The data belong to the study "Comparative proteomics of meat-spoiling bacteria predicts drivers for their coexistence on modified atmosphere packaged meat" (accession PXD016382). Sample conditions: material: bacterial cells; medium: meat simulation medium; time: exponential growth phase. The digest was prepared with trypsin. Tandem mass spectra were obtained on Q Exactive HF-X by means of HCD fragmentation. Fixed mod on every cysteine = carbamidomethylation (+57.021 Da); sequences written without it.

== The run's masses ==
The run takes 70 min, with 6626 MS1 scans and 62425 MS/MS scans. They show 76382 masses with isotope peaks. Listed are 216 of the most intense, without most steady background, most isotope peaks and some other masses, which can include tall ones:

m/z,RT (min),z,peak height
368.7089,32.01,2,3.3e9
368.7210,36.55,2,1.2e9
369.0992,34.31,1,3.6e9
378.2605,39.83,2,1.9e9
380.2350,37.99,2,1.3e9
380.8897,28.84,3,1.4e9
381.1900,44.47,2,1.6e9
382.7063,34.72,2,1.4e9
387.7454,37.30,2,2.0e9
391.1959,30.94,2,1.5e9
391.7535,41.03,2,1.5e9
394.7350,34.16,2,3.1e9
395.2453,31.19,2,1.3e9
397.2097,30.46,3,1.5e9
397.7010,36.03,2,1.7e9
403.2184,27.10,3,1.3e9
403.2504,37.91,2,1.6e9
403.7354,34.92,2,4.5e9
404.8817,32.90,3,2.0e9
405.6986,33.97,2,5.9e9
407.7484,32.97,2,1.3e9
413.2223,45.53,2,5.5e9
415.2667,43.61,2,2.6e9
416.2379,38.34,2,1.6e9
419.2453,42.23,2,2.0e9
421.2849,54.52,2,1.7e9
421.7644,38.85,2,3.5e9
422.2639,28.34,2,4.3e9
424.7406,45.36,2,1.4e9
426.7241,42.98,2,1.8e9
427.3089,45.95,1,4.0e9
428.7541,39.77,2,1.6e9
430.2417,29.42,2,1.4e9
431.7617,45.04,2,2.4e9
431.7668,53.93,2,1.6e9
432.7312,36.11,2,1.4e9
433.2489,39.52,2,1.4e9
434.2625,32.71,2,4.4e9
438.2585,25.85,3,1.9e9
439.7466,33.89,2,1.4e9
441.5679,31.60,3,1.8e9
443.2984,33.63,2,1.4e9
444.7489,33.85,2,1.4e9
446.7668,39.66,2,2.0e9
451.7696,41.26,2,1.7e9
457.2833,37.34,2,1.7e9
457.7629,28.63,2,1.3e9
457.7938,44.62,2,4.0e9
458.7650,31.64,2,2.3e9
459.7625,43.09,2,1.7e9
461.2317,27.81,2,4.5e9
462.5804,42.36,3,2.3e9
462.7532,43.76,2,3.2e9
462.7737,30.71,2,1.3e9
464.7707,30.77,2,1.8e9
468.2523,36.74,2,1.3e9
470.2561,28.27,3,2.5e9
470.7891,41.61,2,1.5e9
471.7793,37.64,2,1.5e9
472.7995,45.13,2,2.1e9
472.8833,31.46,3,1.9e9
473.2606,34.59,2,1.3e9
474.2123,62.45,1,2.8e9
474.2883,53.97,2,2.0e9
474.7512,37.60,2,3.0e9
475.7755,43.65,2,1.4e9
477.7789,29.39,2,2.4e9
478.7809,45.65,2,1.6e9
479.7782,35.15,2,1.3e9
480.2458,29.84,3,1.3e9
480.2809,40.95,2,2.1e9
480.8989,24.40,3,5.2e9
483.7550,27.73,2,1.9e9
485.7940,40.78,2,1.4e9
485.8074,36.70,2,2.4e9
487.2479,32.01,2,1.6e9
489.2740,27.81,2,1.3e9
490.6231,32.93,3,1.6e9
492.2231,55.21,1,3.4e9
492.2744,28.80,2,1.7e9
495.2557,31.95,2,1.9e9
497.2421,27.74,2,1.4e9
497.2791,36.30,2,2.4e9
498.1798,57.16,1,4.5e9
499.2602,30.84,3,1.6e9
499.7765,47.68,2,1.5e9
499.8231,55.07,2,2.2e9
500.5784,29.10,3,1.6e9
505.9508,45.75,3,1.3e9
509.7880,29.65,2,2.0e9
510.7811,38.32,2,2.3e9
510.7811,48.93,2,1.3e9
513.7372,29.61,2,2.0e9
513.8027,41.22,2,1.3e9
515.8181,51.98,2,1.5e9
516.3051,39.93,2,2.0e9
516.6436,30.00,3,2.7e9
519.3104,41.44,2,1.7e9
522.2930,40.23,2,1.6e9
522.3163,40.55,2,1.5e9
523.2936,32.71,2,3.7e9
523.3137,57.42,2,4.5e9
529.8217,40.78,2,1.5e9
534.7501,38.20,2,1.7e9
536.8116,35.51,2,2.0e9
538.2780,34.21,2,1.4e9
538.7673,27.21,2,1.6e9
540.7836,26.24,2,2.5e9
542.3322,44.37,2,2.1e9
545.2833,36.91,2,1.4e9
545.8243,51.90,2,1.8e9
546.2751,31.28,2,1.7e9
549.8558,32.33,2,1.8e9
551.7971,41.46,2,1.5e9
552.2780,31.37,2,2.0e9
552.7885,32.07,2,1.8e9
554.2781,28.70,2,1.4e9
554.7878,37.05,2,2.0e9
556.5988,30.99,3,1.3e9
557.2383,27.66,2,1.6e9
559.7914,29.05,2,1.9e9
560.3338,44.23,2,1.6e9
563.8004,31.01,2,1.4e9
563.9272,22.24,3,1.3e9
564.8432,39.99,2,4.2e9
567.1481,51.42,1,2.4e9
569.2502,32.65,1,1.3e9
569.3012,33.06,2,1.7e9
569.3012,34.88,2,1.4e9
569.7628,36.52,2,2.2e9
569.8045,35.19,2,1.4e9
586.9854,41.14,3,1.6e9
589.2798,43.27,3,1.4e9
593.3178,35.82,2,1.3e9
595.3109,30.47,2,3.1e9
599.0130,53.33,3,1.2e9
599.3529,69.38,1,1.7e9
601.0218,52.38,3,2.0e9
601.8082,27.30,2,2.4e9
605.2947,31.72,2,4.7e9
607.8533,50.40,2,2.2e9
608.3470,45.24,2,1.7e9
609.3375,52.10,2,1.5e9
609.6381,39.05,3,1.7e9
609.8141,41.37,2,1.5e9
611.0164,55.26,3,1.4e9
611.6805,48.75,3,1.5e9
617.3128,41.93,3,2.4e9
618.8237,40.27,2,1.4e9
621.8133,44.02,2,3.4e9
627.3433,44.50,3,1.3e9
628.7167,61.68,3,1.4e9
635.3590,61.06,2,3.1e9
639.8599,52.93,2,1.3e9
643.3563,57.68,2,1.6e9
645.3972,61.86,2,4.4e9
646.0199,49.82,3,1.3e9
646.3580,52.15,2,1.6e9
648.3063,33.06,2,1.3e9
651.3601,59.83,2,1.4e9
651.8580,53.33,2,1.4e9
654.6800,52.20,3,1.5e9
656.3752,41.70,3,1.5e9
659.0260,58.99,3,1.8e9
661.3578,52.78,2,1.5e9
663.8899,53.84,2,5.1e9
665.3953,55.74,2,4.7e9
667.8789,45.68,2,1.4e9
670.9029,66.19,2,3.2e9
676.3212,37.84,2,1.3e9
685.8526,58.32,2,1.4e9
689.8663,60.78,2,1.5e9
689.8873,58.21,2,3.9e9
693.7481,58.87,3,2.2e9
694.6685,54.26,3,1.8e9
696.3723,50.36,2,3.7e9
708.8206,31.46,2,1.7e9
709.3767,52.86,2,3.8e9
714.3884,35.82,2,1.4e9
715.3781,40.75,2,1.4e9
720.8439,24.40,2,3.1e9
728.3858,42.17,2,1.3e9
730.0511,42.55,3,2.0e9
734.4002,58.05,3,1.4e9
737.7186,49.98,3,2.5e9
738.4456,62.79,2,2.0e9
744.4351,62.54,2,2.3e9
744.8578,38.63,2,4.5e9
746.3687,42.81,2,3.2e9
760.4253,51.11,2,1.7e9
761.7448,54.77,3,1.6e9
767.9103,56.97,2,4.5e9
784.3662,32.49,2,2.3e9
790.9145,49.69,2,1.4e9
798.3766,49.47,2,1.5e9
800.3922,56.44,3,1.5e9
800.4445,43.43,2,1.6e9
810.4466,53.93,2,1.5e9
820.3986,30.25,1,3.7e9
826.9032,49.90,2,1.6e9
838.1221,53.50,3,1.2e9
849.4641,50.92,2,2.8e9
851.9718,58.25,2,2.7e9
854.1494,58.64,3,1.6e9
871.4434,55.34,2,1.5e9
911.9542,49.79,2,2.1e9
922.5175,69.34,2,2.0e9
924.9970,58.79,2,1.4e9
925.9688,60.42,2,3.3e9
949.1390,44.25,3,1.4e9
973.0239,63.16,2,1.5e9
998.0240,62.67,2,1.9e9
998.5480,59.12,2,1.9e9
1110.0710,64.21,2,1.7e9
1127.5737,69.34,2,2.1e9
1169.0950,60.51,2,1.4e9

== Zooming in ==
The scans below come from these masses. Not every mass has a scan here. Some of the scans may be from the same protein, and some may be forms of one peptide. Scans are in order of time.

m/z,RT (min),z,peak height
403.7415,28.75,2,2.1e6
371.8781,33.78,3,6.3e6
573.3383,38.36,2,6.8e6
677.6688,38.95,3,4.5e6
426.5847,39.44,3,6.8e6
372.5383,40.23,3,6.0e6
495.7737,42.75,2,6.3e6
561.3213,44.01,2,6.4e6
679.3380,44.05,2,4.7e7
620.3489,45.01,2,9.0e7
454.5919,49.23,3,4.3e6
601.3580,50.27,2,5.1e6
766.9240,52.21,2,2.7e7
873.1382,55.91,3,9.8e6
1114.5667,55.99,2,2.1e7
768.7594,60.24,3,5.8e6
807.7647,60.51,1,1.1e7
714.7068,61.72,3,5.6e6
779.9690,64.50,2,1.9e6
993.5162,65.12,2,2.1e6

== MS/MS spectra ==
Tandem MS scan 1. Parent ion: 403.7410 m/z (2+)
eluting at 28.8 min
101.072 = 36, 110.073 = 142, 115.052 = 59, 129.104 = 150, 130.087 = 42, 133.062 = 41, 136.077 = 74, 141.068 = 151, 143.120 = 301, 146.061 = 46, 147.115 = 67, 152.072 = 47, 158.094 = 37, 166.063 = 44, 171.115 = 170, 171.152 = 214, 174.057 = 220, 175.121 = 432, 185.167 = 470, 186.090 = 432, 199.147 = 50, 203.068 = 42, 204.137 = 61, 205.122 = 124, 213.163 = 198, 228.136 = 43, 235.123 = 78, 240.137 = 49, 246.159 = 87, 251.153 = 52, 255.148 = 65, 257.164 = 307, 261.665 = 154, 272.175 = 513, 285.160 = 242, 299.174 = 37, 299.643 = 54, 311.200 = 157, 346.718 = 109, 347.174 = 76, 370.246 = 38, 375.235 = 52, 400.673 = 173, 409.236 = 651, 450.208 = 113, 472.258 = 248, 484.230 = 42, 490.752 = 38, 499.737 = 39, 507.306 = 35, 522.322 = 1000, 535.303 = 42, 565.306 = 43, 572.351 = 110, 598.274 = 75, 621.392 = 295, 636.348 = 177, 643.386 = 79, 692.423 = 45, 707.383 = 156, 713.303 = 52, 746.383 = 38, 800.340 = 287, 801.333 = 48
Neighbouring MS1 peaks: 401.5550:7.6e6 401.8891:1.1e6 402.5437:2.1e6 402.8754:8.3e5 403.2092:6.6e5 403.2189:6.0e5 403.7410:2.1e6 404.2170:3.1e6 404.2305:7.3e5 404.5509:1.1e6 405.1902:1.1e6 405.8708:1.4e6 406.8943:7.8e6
Peptide candidates:
* GGAVIHPR	very strong, 99%
Protein: NAD kinase (nadK, A0AAW9K489)
Peaks accounted for: 110.073 -> immonium H; 115.052 -> b2; 143.120 -> int. AV-CO; 158.094 -> a3; 171.115 -> int. AV; 175.121 -> y1; 185.167 -> int. VI-CO; 186.090 -> b3; 213.163 -> int. VI; 228.136 -> int. GAV; 235.123 -> int. HP; 251.153 -> int. IH; 255.148 -> y2-NH3; 257.164 -> a4; 261.665 -> y4++; 272.175 -> y2; 285.160 -> b4; 311.200 -> y5++; 346.718 -> y6++; 409.236 -> y3; 522.322 -> y4; 535.303 -> b6; 621.392 -> y5; 692.423 -> y6

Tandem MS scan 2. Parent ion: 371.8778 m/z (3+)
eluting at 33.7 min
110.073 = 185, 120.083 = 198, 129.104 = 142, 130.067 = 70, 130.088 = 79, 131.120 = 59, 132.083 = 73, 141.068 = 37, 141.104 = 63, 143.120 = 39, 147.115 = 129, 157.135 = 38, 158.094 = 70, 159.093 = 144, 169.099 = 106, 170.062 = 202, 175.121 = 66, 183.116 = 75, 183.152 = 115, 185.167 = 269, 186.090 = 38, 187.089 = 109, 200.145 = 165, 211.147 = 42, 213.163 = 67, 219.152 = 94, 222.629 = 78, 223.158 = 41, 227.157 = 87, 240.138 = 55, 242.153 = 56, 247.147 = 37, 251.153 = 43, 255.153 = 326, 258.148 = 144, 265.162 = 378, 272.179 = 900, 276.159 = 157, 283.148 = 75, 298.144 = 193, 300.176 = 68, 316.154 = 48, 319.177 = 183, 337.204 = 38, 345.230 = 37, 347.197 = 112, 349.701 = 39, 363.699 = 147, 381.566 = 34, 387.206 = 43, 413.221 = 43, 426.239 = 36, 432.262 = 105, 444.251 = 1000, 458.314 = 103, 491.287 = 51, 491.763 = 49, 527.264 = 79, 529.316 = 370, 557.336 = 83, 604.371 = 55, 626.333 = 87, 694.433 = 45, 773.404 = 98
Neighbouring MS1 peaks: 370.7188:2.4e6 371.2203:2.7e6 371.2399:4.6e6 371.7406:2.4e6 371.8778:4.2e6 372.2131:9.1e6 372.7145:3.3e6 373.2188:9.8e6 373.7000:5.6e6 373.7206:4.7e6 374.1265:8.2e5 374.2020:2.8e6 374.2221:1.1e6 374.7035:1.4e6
Peptide candidates:
* IQVFVNHEK	very strong, 99%
Protein: YfhO family protein (RAK27_02360, A0AAW9JZC3)
Peaks accounted for: 110.073 -> immonium H; 120.083 -> immonium F; 129.104 -> y1-H2O; 130.088 -> y1-NH3; 147.115 -> y1; 242.153 -> b2; 258.148 -> y2-H2O; 276.159 -> y2; 387.206 -> y6++; 413.221 -> y3; 491.763 -> y8-H2O++; 527.264 -> y4; 626.333 -> y5; 773.404 -> y6

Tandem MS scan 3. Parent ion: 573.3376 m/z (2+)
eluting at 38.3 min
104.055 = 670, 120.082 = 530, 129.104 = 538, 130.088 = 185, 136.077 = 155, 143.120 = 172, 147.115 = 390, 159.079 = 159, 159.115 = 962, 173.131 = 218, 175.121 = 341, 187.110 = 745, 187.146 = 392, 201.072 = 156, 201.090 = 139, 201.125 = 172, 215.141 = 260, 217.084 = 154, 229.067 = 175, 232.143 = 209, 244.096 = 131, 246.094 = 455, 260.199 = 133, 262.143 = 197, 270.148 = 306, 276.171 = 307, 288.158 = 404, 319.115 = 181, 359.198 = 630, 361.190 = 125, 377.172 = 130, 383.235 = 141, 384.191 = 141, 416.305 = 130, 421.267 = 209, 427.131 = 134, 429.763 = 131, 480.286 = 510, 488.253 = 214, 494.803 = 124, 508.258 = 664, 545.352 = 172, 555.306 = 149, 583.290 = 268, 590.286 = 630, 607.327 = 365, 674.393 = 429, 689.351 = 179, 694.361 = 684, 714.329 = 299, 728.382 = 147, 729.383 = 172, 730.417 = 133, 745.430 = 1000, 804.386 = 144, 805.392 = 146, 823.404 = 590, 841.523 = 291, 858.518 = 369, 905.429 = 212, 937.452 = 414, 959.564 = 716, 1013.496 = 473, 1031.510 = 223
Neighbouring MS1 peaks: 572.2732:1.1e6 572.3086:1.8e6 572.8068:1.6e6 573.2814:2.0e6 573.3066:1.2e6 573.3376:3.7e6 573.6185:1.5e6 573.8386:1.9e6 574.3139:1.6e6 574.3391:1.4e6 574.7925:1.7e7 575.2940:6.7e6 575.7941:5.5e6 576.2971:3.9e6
Peptide candidates:
* SVTLAEELRK	very strong, 99%
Protein: NAD kinase (nadK, A0AAW9K489)
Peaks accounted for: 129.104 -> y1-H2O; 130.088 -> y1-NH3; 147.115 -> y1; 159.115 -> a2; 187.110 -> b2; 270.148 -> b3-H2O; 288.158 -> b3; 383.235 -> b4-H2O; 416.305 -> y3; 429.763 -> y7++; 480.286 -> y8++; 545.352 -> y4; 674.393 -> y5; 745.430 -> y6; 858.518 -> y7; 959.564 -> y8

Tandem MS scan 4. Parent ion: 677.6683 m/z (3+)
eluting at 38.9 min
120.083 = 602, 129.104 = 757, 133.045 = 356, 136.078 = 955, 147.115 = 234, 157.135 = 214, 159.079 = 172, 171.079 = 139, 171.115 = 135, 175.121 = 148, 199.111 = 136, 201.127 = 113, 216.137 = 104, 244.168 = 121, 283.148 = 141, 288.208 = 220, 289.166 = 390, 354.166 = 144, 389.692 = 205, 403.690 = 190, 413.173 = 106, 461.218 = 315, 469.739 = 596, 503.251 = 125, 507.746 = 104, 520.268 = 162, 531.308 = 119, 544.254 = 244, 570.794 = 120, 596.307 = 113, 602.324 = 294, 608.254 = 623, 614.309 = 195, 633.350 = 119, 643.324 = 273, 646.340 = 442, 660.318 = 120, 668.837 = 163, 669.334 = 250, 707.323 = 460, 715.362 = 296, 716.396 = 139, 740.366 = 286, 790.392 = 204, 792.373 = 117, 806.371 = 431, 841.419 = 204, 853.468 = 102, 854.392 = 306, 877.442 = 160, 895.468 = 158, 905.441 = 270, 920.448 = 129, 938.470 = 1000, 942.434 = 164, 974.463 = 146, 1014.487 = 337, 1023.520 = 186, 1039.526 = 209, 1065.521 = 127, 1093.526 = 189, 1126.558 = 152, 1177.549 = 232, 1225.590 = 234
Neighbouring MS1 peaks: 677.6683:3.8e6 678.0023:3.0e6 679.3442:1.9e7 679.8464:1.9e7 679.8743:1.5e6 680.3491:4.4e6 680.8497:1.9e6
Peptide candidates:
* FRGDGICVSTPTGSTAYNK	very strong, 99%
Protein: NAD kinase (nadK, A0AAW9K489)
Peaks accounted for: 120.083 -> immonium F; 129.104 -> y1-H2O; 133.045 -> immonium C(cam); 136.078 -> immonium Y; 147.115 -> y1; 171.115 -> int. GI; 199.111 -> int. TP; 403.690 -> b7++; 469.739 -> y9++; 520.268 -> y10++; 596.307 -> y5; 646.340 -> b6; 740.366 -> y7; 806.371 -> b7; 841.419 -> y8; 877.442 -> a8; 905.441 -> b8; 938.470 -> y9; 974.463 -> b9-H2O; 1039.526 -> y10; 1093.526 -> b10; 1126.558 -> y11
Probably mixed in: TGESKVPEGEYFVM[Oxidation]GDNR, charge 3, m/z 677.65; its peaks: 159.079 -> b2; 175.121 -> y1; 289.166 -> y2; 461.218 -> y4; 503.251 -> b5; 602.324 -> b6; 608.254 -> y5; 707.323 -> y6; 854.392 -> y7; 1014.487 -> b10; 1177.549 -> b11

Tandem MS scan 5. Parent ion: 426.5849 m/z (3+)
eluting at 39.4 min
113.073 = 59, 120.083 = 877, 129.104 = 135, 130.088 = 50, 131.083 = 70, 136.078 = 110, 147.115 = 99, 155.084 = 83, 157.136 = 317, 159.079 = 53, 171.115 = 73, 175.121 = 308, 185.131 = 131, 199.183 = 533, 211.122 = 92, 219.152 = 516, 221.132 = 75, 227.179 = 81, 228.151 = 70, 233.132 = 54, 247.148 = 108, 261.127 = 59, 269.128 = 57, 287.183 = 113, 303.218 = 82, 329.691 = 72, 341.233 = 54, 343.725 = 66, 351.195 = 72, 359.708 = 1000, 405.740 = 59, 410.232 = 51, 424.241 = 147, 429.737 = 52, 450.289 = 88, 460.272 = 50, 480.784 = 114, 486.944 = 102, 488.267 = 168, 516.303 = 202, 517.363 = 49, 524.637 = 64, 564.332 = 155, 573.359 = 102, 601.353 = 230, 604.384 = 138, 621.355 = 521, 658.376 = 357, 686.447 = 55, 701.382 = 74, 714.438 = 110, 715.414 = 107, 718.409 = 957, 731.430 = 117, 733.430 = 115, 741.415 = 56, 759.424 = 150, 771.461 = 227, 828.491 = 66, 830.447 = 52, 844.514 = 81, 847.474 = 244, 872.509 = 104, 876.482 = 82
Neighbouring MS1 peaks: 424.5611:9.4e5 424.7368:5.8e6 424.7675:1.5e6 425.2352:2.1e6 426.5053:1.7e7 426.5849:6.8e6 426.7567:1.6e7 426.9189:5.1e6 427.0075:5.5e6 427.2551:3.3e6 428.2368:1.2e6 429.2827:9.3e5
Peptide candidates:
* FVALNESTLKR	very strong, 99%
Protein: NAD kinase (nadK, A0AAW9K489)
Peaks accounted for: 120.083 -> immonium F; 175.121 -> y1; 219.152 -> a2; 247.148 -> b2; 303.218 -> y2; 424.241 -> y7++; 480.784 -> y8++; 516.303 -> y9++; 604.384 -> y5; 715.414 -> y6-H2O; 733.430 -> y6; 830.447 -> y7-NH3; 847.474 -> y7

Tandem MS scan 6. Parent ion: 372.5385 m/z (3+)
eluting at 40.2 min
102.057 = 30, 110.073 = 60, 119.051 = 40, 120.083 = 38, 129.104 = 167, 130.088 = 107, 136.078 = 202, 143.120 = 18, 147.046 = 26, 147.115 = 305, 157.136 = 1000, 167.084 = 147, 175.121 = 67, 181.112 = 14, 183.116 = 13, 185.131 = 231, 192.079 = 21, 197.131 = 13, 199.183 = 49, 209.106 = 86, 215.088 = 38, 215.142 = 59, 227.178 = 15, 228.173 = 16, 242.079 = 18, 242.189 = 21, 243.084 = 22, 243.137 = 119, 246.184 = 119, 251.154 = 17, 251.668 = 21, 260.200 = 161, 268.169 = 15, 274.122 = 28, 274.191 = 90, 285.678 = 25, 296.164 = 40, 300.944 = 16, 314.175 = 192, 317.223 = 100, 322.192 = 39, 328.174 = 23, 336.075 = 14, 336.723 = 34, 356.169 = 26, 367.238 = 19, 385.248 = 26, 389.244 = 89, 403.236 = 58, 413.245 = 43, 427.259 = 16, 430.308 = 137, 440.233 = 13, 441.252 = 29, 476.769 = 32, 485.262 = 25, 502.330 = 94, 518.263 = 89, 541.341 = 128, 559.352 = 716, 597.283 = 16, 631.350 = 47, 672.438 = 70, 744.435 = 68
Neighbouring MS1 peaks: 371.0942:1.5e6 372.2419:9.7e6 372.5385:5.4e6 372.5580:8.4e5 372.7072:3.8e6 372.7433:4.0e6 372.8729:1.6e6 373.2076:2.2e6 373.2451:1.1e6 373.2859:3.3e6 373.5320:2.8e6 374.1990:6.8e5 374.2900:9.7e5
Peptide candidates:
* YAHLLDEVR	strong, 90%
Protein: NAD kinase (nadK, A0AAW9K489)
Peaks accounted for: 102.057 -> immonium E; 110.073 -> immonium H; 136.078 -> immonium Y; 175.121 -> y1; 274.191 -> y2; 403.236 -> y3; 441.252 -> y7++; 476.769 -> y8++; 485.262 -> b4; 518.263 -> y4; 631.350 -> y5; 744.435 -> y6

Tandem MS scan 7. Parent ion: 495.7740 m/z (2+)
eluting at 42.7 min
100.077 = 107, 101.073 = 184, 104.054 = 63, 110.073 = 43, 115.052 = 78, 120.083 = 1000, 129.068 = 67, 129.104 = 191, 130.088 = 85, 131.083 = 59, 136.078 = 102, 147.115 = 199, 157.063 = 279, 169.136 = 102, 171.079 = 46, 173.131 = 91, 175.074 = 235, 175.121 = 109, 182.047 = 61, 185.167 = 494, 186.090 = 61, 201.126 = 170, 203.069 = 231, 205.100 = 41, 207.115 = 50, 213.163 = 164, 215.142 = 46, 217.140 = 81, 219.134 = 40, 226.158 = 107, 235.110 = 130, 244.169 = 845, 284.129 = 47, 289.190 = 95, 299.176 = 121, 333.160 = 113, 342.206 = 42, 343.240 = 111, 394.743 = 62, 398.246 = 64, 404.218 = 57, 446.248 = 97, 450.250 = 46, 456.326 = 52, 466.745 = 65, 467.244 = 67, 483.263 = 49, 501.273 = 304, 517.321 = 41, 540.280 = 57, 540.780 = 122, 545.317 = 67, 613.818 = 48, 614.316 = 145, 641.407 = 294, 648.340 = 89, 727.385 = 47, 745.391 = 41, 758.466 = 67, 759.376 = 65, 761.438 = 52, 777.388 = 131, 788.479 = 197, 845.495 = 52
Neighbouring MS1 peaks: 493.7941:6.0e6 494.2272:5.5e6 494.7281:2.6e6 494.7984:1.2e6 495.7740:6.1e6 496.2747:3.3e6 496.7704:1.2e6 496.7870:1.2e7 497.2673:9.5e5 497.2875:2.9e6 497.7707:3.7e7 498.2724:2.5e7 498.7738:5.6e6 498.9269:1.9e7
Peptide candidates:
* SDFGQIVPK	very strong, 99%
Protein: YfhO family protein (RAK27_02360, A0AAW9JZC3)
Peaks accounted for: 101.073 -> immonium Q; 120.083 -> immonium F; 129.104 -> y1-H2O; 130.088 -> y1-NH3; 147.115 -> y1; 175.074 -> a2; 203.069 -> b2; 226.158 -> y2-H2O; 244.169 -> y2; 299.176 -> int. GQI; 333.160 -> int. FGQ; 343.240 -> y3; 394.743 -> y7++; 398.246 -> int. GQIV; 446.248 -> int. FGQI; 456.326 -> y4; 641.407 -> y6; 788.479 -> y7

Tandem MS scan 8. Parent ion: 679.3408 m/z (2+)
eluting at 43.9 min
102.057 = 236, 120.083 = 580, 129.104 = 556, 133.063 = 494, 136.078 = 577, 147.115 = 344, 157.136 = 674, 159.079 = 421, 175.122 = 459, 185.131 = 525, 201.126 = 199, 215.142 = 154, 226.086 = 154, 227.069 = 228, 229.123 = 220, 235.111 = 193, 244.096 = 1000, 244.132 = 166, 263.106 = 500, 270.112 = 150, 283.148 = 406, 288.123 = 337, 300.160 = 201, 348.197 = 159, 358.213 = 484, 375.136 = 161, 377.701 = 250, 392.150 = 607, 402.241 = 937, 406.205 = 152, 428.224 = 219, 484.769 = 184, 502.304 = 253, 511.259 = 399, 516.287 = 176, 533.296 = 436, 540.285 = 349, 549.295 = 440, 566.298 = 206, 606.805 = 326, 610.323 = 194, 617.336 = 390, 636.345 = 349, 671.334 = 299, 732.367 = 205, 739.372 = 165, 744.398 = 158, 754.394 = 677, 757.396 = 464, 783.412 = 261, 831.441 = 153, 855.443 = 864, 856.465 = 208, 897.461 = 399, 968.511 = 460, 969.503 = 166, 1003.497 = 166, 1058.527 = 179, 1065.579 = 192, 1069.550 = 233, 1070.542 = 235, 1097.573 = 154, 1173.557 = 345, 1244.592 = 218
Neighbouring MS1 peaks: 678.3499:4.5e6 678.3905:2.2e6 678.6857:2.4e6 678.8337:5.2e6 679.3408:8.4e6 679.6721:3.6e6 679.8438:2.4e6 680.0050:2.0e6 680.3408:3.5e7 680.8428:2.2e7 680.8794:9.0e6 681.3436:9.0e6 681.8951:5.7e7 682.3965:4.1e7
Peptide candidates:
* IADSDVFVYNSK	strong, 90%
Protein: Metal ABC transporter substrate-binding protein (RAK27_03915, A0AAW9JWB4)
Peaks accounted for: 120.083 -> immonium F; 129.104 -> y1-H2O; 136.078 -> immonium Y; 147.115 -> y1; 157.136 -> a2; 185.131 -> b2; 300.160 -> b3; 511.259 -> y4; 610.323 -> y5; 757.396 -> y6; 856.465 -> y7; 1058.527 -> y9; 1173.557 -> y10; 1244.592 -> y11

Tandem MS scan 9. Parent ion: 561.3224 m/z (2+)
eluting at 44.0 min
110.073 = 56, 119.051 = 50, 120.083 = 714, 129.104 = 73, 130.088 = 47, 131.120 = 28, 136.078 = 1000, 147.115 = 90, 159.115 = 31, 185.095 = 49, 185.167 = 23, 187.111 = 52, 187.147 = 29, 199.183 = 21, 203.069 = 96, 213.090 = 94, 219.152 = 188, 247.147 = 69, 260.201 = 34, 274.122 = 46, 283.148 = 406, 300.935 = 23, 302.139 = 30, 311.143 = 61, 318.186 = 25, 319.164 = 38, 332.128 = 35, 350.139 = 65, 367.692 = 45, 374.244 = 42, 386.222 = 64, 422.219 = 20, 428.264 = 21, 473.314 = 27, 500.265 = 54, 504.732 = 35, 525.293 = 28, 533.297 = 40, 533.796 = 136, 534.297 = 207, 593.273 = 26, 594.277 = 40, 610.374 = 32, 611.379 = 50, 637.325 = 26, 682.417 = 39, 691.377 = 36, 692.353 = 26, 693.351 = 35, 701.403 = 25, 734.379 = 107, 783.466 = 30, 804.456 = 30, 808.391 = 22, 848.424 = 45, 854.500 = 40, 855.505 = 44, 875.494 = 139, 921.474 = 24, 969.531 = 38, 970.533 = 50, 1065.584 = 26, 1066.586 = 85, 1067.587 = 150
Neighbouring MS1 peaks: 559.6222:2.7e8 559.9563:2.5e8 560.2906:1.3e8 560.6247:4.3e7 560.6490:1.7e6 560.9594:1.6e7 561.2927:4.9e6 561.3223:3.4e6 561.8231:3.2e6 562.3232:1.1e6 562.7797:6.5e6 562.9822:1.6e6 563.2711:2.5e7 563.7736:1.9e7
Relative to scan 5, the neutral mass is about 156.10 Da lighter. The peaks in common include that scan's b2. Moved by the same mass: that scan's y2 to 147.115 (y1 here), y7 to 691.377 (y6 here).
Peptide candidates:
* FVALNESTLK	strong, 90%
Protein: NAD kinase (nadK, A0AAW9K489)
Peaks accounted for: 120.083 -> immonium F; 129.104 -> y1-H2O; 130.088 -> y1-NH3; 147.115 -> y1; 219.152 -> a2; 247.147 -> b2; 260.201 -> y2; 318.186 -> b3; 691.377 -> y6; 804.456 -> y7; 875.494 -> y8
Probably mixed in: YFSDTPDATAHVNLK, charge 3, m/z 560.28; its peaks: 311.143 -> b2; 374.244 -> y3; 473.314 -> y4; 610.374 -> y5; 1065.584 -> y10

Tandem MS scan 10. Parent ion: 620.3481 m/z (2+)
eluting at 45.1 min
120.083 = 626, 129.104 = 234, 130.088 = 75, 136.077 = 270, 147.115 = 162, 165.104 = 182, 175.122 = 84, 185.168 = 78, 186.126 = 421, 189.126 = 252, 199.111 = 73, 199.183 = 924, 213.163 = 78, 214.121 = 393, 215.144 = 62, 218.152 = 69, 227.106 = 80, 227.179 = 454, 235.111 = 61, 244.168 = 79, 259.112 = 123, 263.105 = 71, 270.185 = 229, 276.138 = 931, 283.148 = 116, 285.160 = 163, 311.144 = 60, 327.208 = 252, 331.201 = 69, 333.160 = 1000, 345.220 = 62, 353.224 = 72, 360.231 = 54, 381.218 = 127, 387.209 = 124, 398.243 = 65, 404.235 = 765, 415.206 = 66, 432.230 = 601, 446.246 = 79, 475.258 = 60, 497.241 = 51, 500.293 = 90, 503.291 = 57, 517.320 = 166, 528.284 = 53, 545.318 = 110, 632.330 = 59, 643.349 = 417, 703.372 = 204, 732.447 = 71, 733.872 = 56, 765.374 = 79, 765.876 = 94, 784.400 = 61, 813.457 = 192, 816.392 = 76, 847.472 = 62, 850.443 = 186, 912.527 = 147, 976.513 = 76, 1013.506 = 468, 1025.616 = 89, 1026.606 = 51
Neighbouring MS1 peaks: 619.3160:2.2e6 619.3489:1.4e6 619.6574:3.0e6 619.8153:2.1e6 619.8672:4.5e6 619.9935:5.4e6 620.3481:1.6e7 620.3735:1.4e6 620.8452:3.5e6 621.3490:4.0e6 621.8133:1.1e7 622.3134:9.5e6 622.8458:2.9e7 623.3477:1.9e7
Peptide candidates:
* IIYFAETASPK	strong, 90%
Protein: Metal ABC transporter substrate-binding protein (RAK27_03915, A0AAW9JWB4)
Peaks accounted for: 120.083 -> immonium F; 129.104 -> y1-H2O; 130.088 -> y1-NH3; 136.077 -> immonium Y; 147.115 -> y1; 199.183 -> a2; 227.179 -> b2; 244.168 -> y2; 331.201 -> y3; 503.291 -> y5; 632.330 -> y6; 703.372 -> y7; 850.443 -> y8; 1013.506 -> y9

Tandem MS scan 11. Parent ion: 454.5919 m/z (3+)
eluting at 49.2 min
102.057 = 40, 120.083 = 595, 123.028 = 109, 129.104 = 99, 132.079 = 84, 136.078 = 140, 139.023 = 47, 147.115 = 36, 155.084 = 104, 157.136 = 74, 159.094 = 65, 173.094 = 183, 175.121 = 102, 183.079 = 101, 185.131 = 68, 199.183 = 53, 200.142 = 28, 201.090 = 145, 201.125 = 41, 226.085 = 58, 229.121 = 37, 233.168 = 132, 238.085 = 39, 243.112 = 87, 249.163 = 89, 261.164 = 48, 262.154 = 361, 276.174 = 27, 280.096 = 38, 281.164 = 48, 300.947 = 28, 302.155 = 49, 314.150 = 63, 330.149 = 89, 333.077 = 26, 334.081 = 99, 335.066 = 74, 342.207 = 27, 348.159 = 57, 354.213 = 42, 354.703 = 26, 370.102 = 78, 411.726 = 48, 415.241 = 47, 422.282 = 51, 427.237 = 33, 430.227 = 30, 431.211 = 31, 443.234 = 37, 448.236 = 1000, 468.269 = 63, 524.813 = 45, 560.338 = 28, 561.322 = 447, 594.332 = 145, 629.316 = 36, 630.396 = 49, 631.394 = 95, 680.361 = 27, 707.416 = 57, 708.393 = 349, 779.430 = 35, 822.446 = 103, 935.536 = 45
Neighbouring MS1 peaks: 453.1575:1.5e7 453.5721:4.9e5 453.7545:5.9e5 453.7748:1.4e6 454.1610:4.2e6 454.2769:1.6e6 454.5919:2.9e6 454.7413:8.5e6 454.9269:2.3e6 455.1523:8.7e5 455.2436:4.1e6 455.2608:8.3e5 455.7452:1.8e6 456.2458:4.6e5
Peptide candidates:
* NQALLDLGDFKK	very strong, 99%
Protein: YfhO family protein (RAK27_02360, A0AAW9JZC3)
Peaks accounted for: 120.083 -> immonium F; 129.104 -> y1-H2O; 147.115 -> y1; 226.085 -> b2-NH3; 243.112 -> b2; 314.150 -> b3; 342.207 -> int. LLD; 354.213 -> y6++; 411.726 -> y7++; 422.282 -> y3; 427.237 -> b4; 468.269 -> y8++; 524.813 -> y9++; 594.332 -> y5; 707.416 -> y6; 822.446 -> y7; 935.536 -> y8
Probably mixed in: EAFLWSR, charge 2, m/z 454.74; its peaks: 175.121 -> y1; 201.090 -> b2; 262.154 -> y2; 348.159 -> b3; 448.236 -> y3; 561.322 -> y4; 708.393 -> y5; 779.430 -> y6

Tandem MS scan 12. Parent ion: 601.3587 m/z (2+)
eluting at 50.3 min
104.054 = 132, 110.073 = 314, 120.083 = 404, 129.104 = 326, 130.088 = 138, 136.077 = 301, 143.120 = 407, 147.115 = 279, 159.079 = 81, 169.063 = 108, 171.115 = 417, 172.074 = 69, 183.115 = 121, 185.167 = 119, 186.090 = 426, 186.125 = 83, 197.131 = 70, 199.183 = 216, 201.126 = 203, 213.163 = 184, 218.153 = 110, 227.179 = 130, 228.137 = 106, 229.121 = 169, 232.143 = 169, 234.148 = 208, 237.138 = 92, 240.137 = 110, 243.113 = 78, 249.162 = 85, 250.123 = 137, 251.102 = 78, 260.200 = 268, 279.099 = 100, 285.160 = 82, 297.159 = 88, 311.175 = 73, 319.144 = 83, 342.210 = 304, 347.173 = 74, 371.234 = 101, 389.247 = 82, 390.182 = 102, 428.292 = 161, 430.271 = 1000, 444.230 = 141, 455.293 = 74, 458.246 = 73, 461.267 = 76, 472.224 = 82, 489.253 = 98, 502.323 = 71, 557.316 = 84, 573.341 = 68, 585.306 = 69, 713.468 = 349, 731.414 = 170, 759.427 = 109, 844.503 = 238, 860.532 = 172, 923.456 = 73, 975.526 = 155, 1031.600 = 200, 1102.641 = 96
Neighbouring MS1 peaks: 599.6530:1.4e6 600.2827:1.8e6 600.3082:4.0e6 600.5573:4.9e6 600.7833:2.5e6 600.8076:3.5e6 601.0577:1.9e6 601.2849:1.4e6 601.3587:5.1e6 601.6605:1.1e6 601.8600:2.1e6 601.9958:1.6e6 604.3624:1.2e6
Peptide candidates:
* VAGNFIGIPVSK	very strong, 99%
Protein: YfhO family protein (RAK27_02360, A0AAW9JZC3)
Peaks accounted for: 120.083 -> immonium F; 129.104 -> y1-H2O; 130.088 -> y1-NH3; 143.120 -> a2; 147.115 -> y1; 171.115 -> b2; 228.137 -> b3; 234.148 -> y2; 243.113 -> int. AGN; 319.144 -> int. GNF; 390.182 -> int. AGNF; 430.271 -> y4; 472.224 -> b5-NH3; 489.253 -> b5; 585.306 -> b6-NH3; 713.468 -> y7; 860.532 -> y8; 1031.600 -> y10; 1102.641 -> y11

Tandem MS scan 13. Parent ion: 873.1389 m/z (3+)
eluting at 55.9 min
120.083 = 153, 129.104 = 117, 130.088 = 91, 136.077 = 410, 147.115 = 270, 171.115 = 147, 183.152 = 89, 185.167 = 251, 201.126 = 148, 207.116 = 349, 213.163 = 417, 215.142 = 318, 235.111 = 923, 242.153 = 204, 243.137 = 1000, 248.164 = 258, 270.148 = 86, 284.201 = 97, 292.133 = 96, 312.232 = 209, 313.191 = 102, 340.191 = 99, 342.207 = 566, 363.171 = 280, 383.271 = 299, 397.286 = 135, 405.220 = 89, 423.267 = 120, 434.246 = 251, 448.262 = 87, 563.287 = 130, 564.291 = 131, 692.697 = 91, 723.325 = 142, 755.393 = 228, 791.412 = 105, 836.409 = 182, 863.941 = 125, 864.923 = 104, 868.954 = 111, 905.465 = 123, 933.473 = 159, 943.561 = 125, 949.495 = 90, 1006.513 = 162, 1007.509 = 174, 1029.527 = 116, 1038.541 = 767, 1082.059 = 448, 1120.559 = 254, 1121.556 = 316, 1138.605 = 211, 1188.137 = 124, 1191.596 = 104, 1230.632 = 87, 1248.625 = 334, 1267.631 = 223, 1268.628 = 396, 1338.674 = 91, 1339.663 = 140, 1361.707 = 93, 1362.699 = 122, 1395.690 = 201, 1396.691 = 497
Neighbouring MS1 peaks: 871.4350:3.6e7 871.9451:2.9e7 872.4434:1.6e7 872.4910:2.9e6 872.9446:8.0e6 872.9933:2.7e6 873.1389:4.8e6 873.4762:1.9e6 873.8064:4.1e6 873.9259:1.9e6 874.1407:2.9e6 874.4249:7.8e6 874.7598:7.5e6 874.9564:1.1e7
Peptide candidates:
* LEVLSPIEGITQEEQEKGVDYIK	strong, 90%
Protein: Metal ABC transporter substrate-binding protein (RAK27_03915, A0AAW9JWB4)
Peaks accounted for: 129.104 -> y1-H2O; 130.088 -> y1-NH3; 136.077 -> immonium Y; 147.115 -> y1; 215.142 -> a2; 243.137 -> b2; 340.191 -> int. PIE; 342.207 -> b3; 423.267 -> y3; 868.954 -> y15++; 933.473 -> y16++; 1038.541 -> y18++; 1082.059 -> y19++; 1138.605 -> y20++; 1188.137 -> y21++; 1191.596 -> y10-NH3

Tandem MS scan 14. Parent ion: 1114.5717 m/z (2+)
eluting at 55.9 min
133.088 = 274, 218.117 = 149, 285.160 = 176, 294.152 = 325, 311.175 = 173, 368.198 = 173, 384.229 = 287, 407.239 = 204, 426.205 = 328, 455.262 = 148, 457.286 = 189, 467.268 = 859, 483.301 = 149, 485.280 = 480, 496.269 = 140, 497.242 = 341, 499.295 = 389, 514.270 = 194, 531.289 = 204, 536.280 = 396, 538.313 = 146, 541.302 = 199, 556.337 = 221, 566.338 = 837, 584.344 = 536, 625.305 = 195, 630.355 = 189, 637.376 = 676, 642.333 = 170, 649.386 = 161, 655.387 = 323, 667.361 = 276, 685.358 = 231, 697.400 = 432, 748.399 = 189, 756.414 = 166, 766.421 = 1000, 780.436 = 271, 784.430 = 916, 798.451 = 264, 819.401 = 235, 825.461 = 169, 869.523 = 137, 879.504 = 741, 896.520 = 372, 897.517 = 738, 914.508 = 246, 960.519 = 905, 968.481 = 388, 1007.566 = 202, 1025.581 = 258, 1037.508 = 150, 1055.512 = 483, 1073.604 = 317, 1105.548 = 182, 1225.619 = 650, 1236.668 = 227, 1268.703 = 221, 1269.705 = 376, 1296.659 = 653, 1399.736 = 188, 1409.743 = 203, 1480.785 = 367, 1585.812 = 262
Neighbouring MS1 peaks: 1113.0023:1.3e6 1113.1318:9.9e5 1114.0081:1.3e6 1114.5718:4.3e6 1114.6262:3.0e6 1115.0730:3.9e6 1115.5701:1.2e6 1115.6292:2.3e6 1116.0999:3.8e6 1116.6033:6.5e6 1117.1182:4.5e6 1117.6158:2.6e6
Peptide candidates:
* YDLEQVAIAGLSPDQEPSPAK	strong, 90%
Protein: Metal ABC transporter substrate-binding protein (RAK27_03915, A0AAW9JWB4)
Peaks accounted for: 384.229 -> y4-H2O; 499.295 -> y5; 819.401 -> b7; 968.481 -> y9; 1037.508 -> y10-H2O; 1055.512 -> y10; 1225.619 -> y12; 1296.659 -> y13; 1409.743 -> y14; 1480.785 -> y15
Probably mixed in: VGTANAQGEYYLPDVIEIM[Oxidation]K, charge 2, m/z 1114.05; its peaks: 294.152 -> y2; 407.239 -> y3; 514.270 -> b6; 536.280 -> y4; 642.333 -> b7; 960.519 -> y8; 1073.604 -> y9; 1236.668 -> y10; 1399.736 -> y11; 1585.812 -> y13

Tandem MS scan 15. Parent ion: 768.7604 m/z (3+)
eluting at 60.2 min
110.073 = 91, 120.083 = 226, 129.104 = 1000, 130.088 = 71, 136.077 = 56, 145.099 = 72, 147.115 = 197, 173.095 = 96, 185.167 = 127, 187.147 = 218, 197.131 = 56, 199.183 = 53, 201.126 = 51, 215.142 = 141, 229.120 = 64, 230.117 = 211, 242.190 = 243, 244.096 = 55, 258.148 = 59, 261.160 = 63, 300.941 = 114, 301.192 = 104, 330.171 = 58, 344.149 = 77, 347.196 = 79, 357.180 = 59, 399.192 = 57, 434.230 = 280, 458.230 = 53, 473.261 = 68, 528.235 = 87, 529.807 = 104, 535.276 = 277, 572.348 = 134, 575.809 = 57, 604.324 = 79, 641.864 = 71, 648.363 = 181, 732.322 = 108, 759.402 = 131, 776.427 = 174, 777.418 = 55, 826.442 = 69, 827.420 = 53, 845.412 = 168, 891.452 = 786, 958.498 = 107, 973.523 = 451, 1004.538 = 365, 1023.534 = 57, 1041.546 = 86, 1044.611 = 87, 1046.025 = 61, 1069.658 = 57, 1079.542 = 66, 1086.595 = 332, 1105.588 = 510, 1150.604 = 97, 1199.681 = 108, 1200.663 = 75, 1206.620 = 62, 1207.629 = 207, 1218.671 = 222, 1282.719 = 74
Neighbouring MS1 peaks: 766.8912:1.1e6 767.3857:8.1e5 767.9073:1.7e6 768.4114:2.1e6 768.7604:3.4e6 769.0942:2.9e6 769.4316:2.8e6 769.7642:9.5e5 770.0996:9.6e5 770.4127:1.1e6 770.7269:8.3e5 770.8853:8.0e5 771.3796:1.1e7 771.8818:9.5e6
Peptide candidates:
* LKPATEEGFILTIDQLTSAEK	very strong, 99%
Protein: NAD kinase (nadK, A0AAW9K489)
Peaks accounted for: 120.083 -> immonium F; 129.104 -> y1-H2O; 130.088 -> y1-NH3; 145.099 -> int. AT-CO; 147.115 -> y1; 173.095 -> int. AT; 187.147 -> int. LT-CO; 197.131 -> b4-NH3++; 201.126 -> int. ID-CO; 215.142 -> int. LT; 229.120 -> int. ID; 242.190 -> b2; 244.096 -> int. DQ; 258.148 -> y2-H2O; 330.171 -> y3-NH3; 347.196 -> y3; 357.180 -> int. IDQ; 399.192 -> int. PATE; 434.230 -> y4; 458.230 -> int. TIDQ; 528.235 -> int. PATEE; 535.276 -> y5; 641.864 -> b12-H2O++; 648.363 -> y6; 759.402 -> y7-NH3; 776.427 -> y7; 826.442 -> b8; 891.452 -> y8; 1004.538 -> y9; 1023.534 -> y19-NH3++; 1086.595 -> b10; 1105.588 -> y10; 1199.681 -> b11; 1200.663 -> y11-H2O; 1218.671 -> y11; 1282.719 -> b12-H2O

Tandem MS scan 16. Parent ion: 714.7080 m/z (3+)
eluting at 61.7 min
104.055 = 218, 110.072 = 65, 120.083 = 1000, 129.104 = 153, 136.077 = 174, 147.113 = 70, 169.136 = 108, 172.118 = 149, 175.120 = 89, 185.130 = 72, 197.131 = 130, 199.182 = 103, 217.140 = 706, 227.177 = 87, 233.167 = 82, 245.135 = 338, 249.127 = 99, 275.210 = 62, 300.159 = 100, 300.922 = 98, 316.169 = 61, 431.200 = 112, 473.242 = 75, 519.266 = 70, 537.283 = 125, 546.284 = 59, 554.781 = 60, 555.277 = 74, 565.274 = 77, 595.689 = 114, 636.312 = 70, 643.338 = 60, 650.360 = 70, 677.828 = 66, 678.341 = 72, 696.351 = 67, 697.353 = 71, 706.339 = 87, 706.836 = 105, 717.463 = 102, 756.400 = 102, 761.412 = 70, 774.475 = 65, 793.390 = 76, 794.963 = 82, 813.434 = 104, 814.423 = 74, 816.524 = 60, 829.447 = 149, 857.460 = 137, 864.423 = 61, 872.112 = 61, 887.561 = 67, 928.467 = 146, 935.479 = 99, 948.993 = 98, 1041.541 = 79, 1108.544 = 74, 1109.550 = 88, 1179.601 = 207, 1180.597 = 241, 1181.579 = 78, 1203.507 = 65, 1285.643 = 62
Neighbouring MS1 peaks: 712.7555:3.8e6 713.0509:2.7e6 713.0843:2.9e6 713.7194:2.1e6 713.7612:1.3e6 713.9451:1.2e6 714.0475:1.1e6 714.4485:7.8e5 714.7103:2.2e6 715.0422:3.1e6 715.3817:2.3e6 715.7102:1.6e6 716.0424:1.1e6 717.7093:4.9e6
Peptide candidates:
* RISDVGQTPFLDYLFNTR	strong, 90%
Protein: YfhO family protein (RAK27_02360, A0AAW9JZC3)
Peaks accounted for: 120.083 -> immonium F; 136.077 -> immonium Y; 175.120 -> y1; 473.242 -> int. PFLD; 519.266 -> y4-H2O; 537.283 -> y4; 636.312 -> int. PFLDY; 643.338 -> y10++; 650.360 -> y5; 756.400 -> b7; 813.434 -> y6; 857.460 -> b8; 928.467 -> y7; 1041.541 -> y8; 1285.643 -> y10

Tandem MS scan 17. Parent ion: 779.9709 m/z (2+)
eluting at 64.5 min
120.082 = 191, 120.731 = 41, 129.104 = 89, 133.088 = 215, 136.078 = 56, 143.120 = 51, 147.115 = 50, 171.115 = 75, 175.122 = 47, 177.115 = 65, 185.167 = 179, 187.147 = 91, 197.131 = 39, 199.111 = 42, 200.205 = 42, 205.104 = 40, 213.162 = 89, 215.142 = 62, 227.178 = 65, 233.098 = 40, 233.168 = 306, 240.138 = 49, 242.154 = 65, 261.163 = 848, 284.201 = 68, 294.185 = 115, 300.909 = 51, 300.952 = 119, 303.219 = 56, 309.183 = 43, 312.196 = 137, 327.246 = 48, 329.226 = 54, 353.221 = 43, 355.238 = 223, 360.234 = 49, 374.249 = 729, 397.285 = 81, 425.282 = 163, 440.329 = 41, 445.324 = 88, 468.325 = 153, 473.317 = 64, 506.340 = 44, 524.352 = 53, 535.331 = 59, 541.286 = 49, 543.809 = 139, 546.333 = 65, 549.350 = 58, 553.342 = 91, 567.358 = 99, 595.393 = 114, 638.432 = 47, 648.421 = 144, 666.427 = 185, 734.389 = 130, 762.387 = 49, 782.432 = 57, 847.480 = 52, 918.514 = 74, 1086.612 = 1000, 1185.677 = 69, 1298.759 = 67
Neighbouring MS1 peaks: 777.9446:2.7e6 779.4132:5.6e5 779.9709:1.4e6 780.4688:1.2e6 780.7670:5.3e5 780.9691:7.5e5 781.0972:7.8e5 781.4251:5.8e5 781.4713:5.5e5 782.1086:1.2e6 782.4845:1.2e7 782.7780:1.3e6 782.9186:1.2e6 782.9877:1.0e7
Peptide candidates:
* FILVPAALGMLQTGK	very strong, 99%
Protein: YfhO family protein (RAK27_02360, A0AAW9JZC3)
Peaks accounted for: 120.082 -> immonium F; 129.104 -> y1-H2O; 143.120 -> int. LG-CO; 147.115 -> y1; 171.115 -> int. LG; 185.167 -> int. LV-CO; 197.131 -> int. VP; 213.162 -> int. LV; 227.178 -> int. IL; 233.168 -> a2; 240.138 -> int. PAA; 242.154 -> int. LQ; 261.163 -> b2; 353.221 -> int. PAAL; 374.249 -> b3; 445.324 -> a4; 473.317 -> b4; 541.286 -> int. PAALGM; 543.809 -> y11++; 546.333 -> y5; 734.389 -> y7; 847.480 -> y8; 918.514 -> y9; 1086.612 -> y11; 1185.677 -> y12; 1298.759 -> y13

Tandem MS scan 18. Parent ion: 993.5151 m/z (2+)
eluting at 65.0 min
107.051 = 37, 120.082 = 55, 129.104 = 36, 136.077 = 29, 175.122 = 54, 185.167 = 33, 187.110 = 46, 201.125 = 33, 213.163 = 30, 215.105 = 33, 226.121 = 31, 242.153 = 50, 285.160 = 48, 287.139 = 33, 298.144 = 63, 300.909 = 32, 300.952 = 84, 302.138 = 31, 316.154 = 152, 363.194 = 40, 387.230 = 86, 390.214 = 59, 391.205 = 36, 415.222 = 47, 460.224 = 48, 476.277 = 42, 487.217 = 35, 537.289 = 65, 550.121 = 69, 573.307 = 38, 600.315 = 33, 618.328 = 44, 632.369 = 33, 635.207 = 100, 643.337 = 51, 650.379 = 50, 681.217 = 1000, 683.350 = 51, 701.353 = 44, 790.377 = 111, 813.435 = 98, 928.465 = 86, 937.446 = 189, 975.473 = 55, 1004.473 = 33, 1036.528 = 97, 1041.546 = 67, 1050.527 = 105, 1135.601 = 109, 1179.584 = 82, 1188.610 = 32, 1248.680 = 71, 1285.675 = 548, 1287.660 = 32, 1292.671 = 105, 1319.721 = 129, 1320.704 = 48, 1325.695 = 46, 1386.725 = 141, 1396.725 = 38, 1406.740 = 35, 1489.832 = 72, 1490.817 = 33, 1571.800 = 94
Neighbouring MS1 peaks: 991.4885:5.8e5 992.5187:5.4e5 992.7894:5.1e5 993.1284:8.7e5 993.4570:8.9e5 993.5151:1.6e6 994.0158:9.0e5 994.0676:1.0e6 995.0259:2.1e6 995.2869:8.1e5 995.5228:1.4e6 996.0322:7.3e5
Relative to scan 16, this peptide measures about 156.09 Da lighter. The peaks in common include that scan's y1, y4, y6, y7, y8 and y10++.
Peptide candidates:
* ISDVGQTPFLDYLFNTR	very strong, 99%
Protein: YfhO family protein (RAK27_02360, A0AAW9JZC3)
Peaks accounted for: 120.082 -> immonium F; 136.077 -> immonium Y; 175.122 -> y1; 201.125 -> b2; 285.160 -> int. VGQ; 287.139 -> int. GQT; 298.144 -> b3-H2O; 302.138 -> int. SDV; 316.154 -> b3; 387.230 -> a4; 390.214 -> y3; 415.222 -> b4; 537.289 -> y4; 643.337 -> y10++; 683.350 -> b7-H2O; 701.353 -> b7; 813.435 -> y6; 928.465 -> y7; 1041.546 -> y8; 1188.610 -> y9; 1285.675 -> y10; 1386.725 -> y11; 1571.800 -> y13

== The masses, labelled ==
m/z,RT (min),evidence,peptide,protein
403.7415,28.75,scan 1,GGAVIHPR,nadK
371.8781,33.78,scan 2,IQVFVNHEK,YfhO family protein (A0AAW9JZC3)
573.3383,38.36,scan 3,SVTLAEELRK,nadK
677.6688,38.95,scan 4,FRGDGICVSTPTGSTAYNK,nadK
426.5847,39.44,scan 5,FVALNESTLKR,nadK
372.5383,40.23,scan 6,YAHLLDEVR,nadK
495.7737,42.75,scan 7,SDFGQIVPK,YfhO family protein (A0AAW9JZC3)
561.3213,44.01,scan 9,FVALNESTLK,nadK
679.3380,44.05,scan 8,IADSDVFVYNSK,Metal ABC transporter substrate-binding protein (A0AAW9JWB4)
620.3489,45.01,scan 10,IIYFAETASPK,Metal ABC transporter substrate-binding protein (A0AAW9JWB4)
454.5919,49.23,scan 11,NQALLDLGDFKK,YfhO family protein (A0AAW9JZC3)
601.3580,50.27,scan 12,VAGNFIGIPVSK,YfhO family protein (A0AAW9JZC3)
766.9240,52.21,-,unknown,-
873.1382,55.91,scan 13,LEVLSPIEGITQEEQEKGVDYIK,Metal ABC transporter substrate-binding protein (A0AAW9JWB4)
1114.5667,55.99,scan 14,YDLEQVAIAGLSPDQEPSPAK,Metal ABC transporter substrate-binding protein (A0AAW9JWB4)
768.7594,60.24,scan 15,LKPATEEGFILTIDQLTSAEK,nadK
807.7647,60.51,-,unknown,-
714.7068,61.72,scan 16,RISDVGQTPFLDYLFNTR,YfhO family protein (A0AAW9JZC3)
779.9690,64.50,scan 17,FILVPAALGMLQTGK,YfhO family protein (A0AAW9JZC3)
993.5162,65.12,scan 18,ISDVGQTPFLDYLFNTR,YfhO family protein (A0AAW9JZC3)

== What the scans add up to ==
- Scans 1, 3, 4, 5, 6, 9 and 15: 7 peptides of NAD kinase (nadK, A0AAW9K489). These scans cover residues 13-22, 55-63, 118-128, 147-165, 168-175 and 209-229 of its 270 residues.
- Scans 2, 7, 11, 12, 16, 17 and 18: 7 peptides of YfhO family protein (RAK27_02360, A0AAW9JZC3). These scans cover residues 251-265, 566-583, 601-609, 690-698, 707-718 and 806-817 of its 865 residues.
- Scans 8, 10, 13 and 14: 4 peptides of Metal ABC transporter substrate-binding protein (RAK27_03915, A0AAW9JWB4). These scans cover residues 81-92, 219-239, 254-264 and 277-299 of its 313 residues.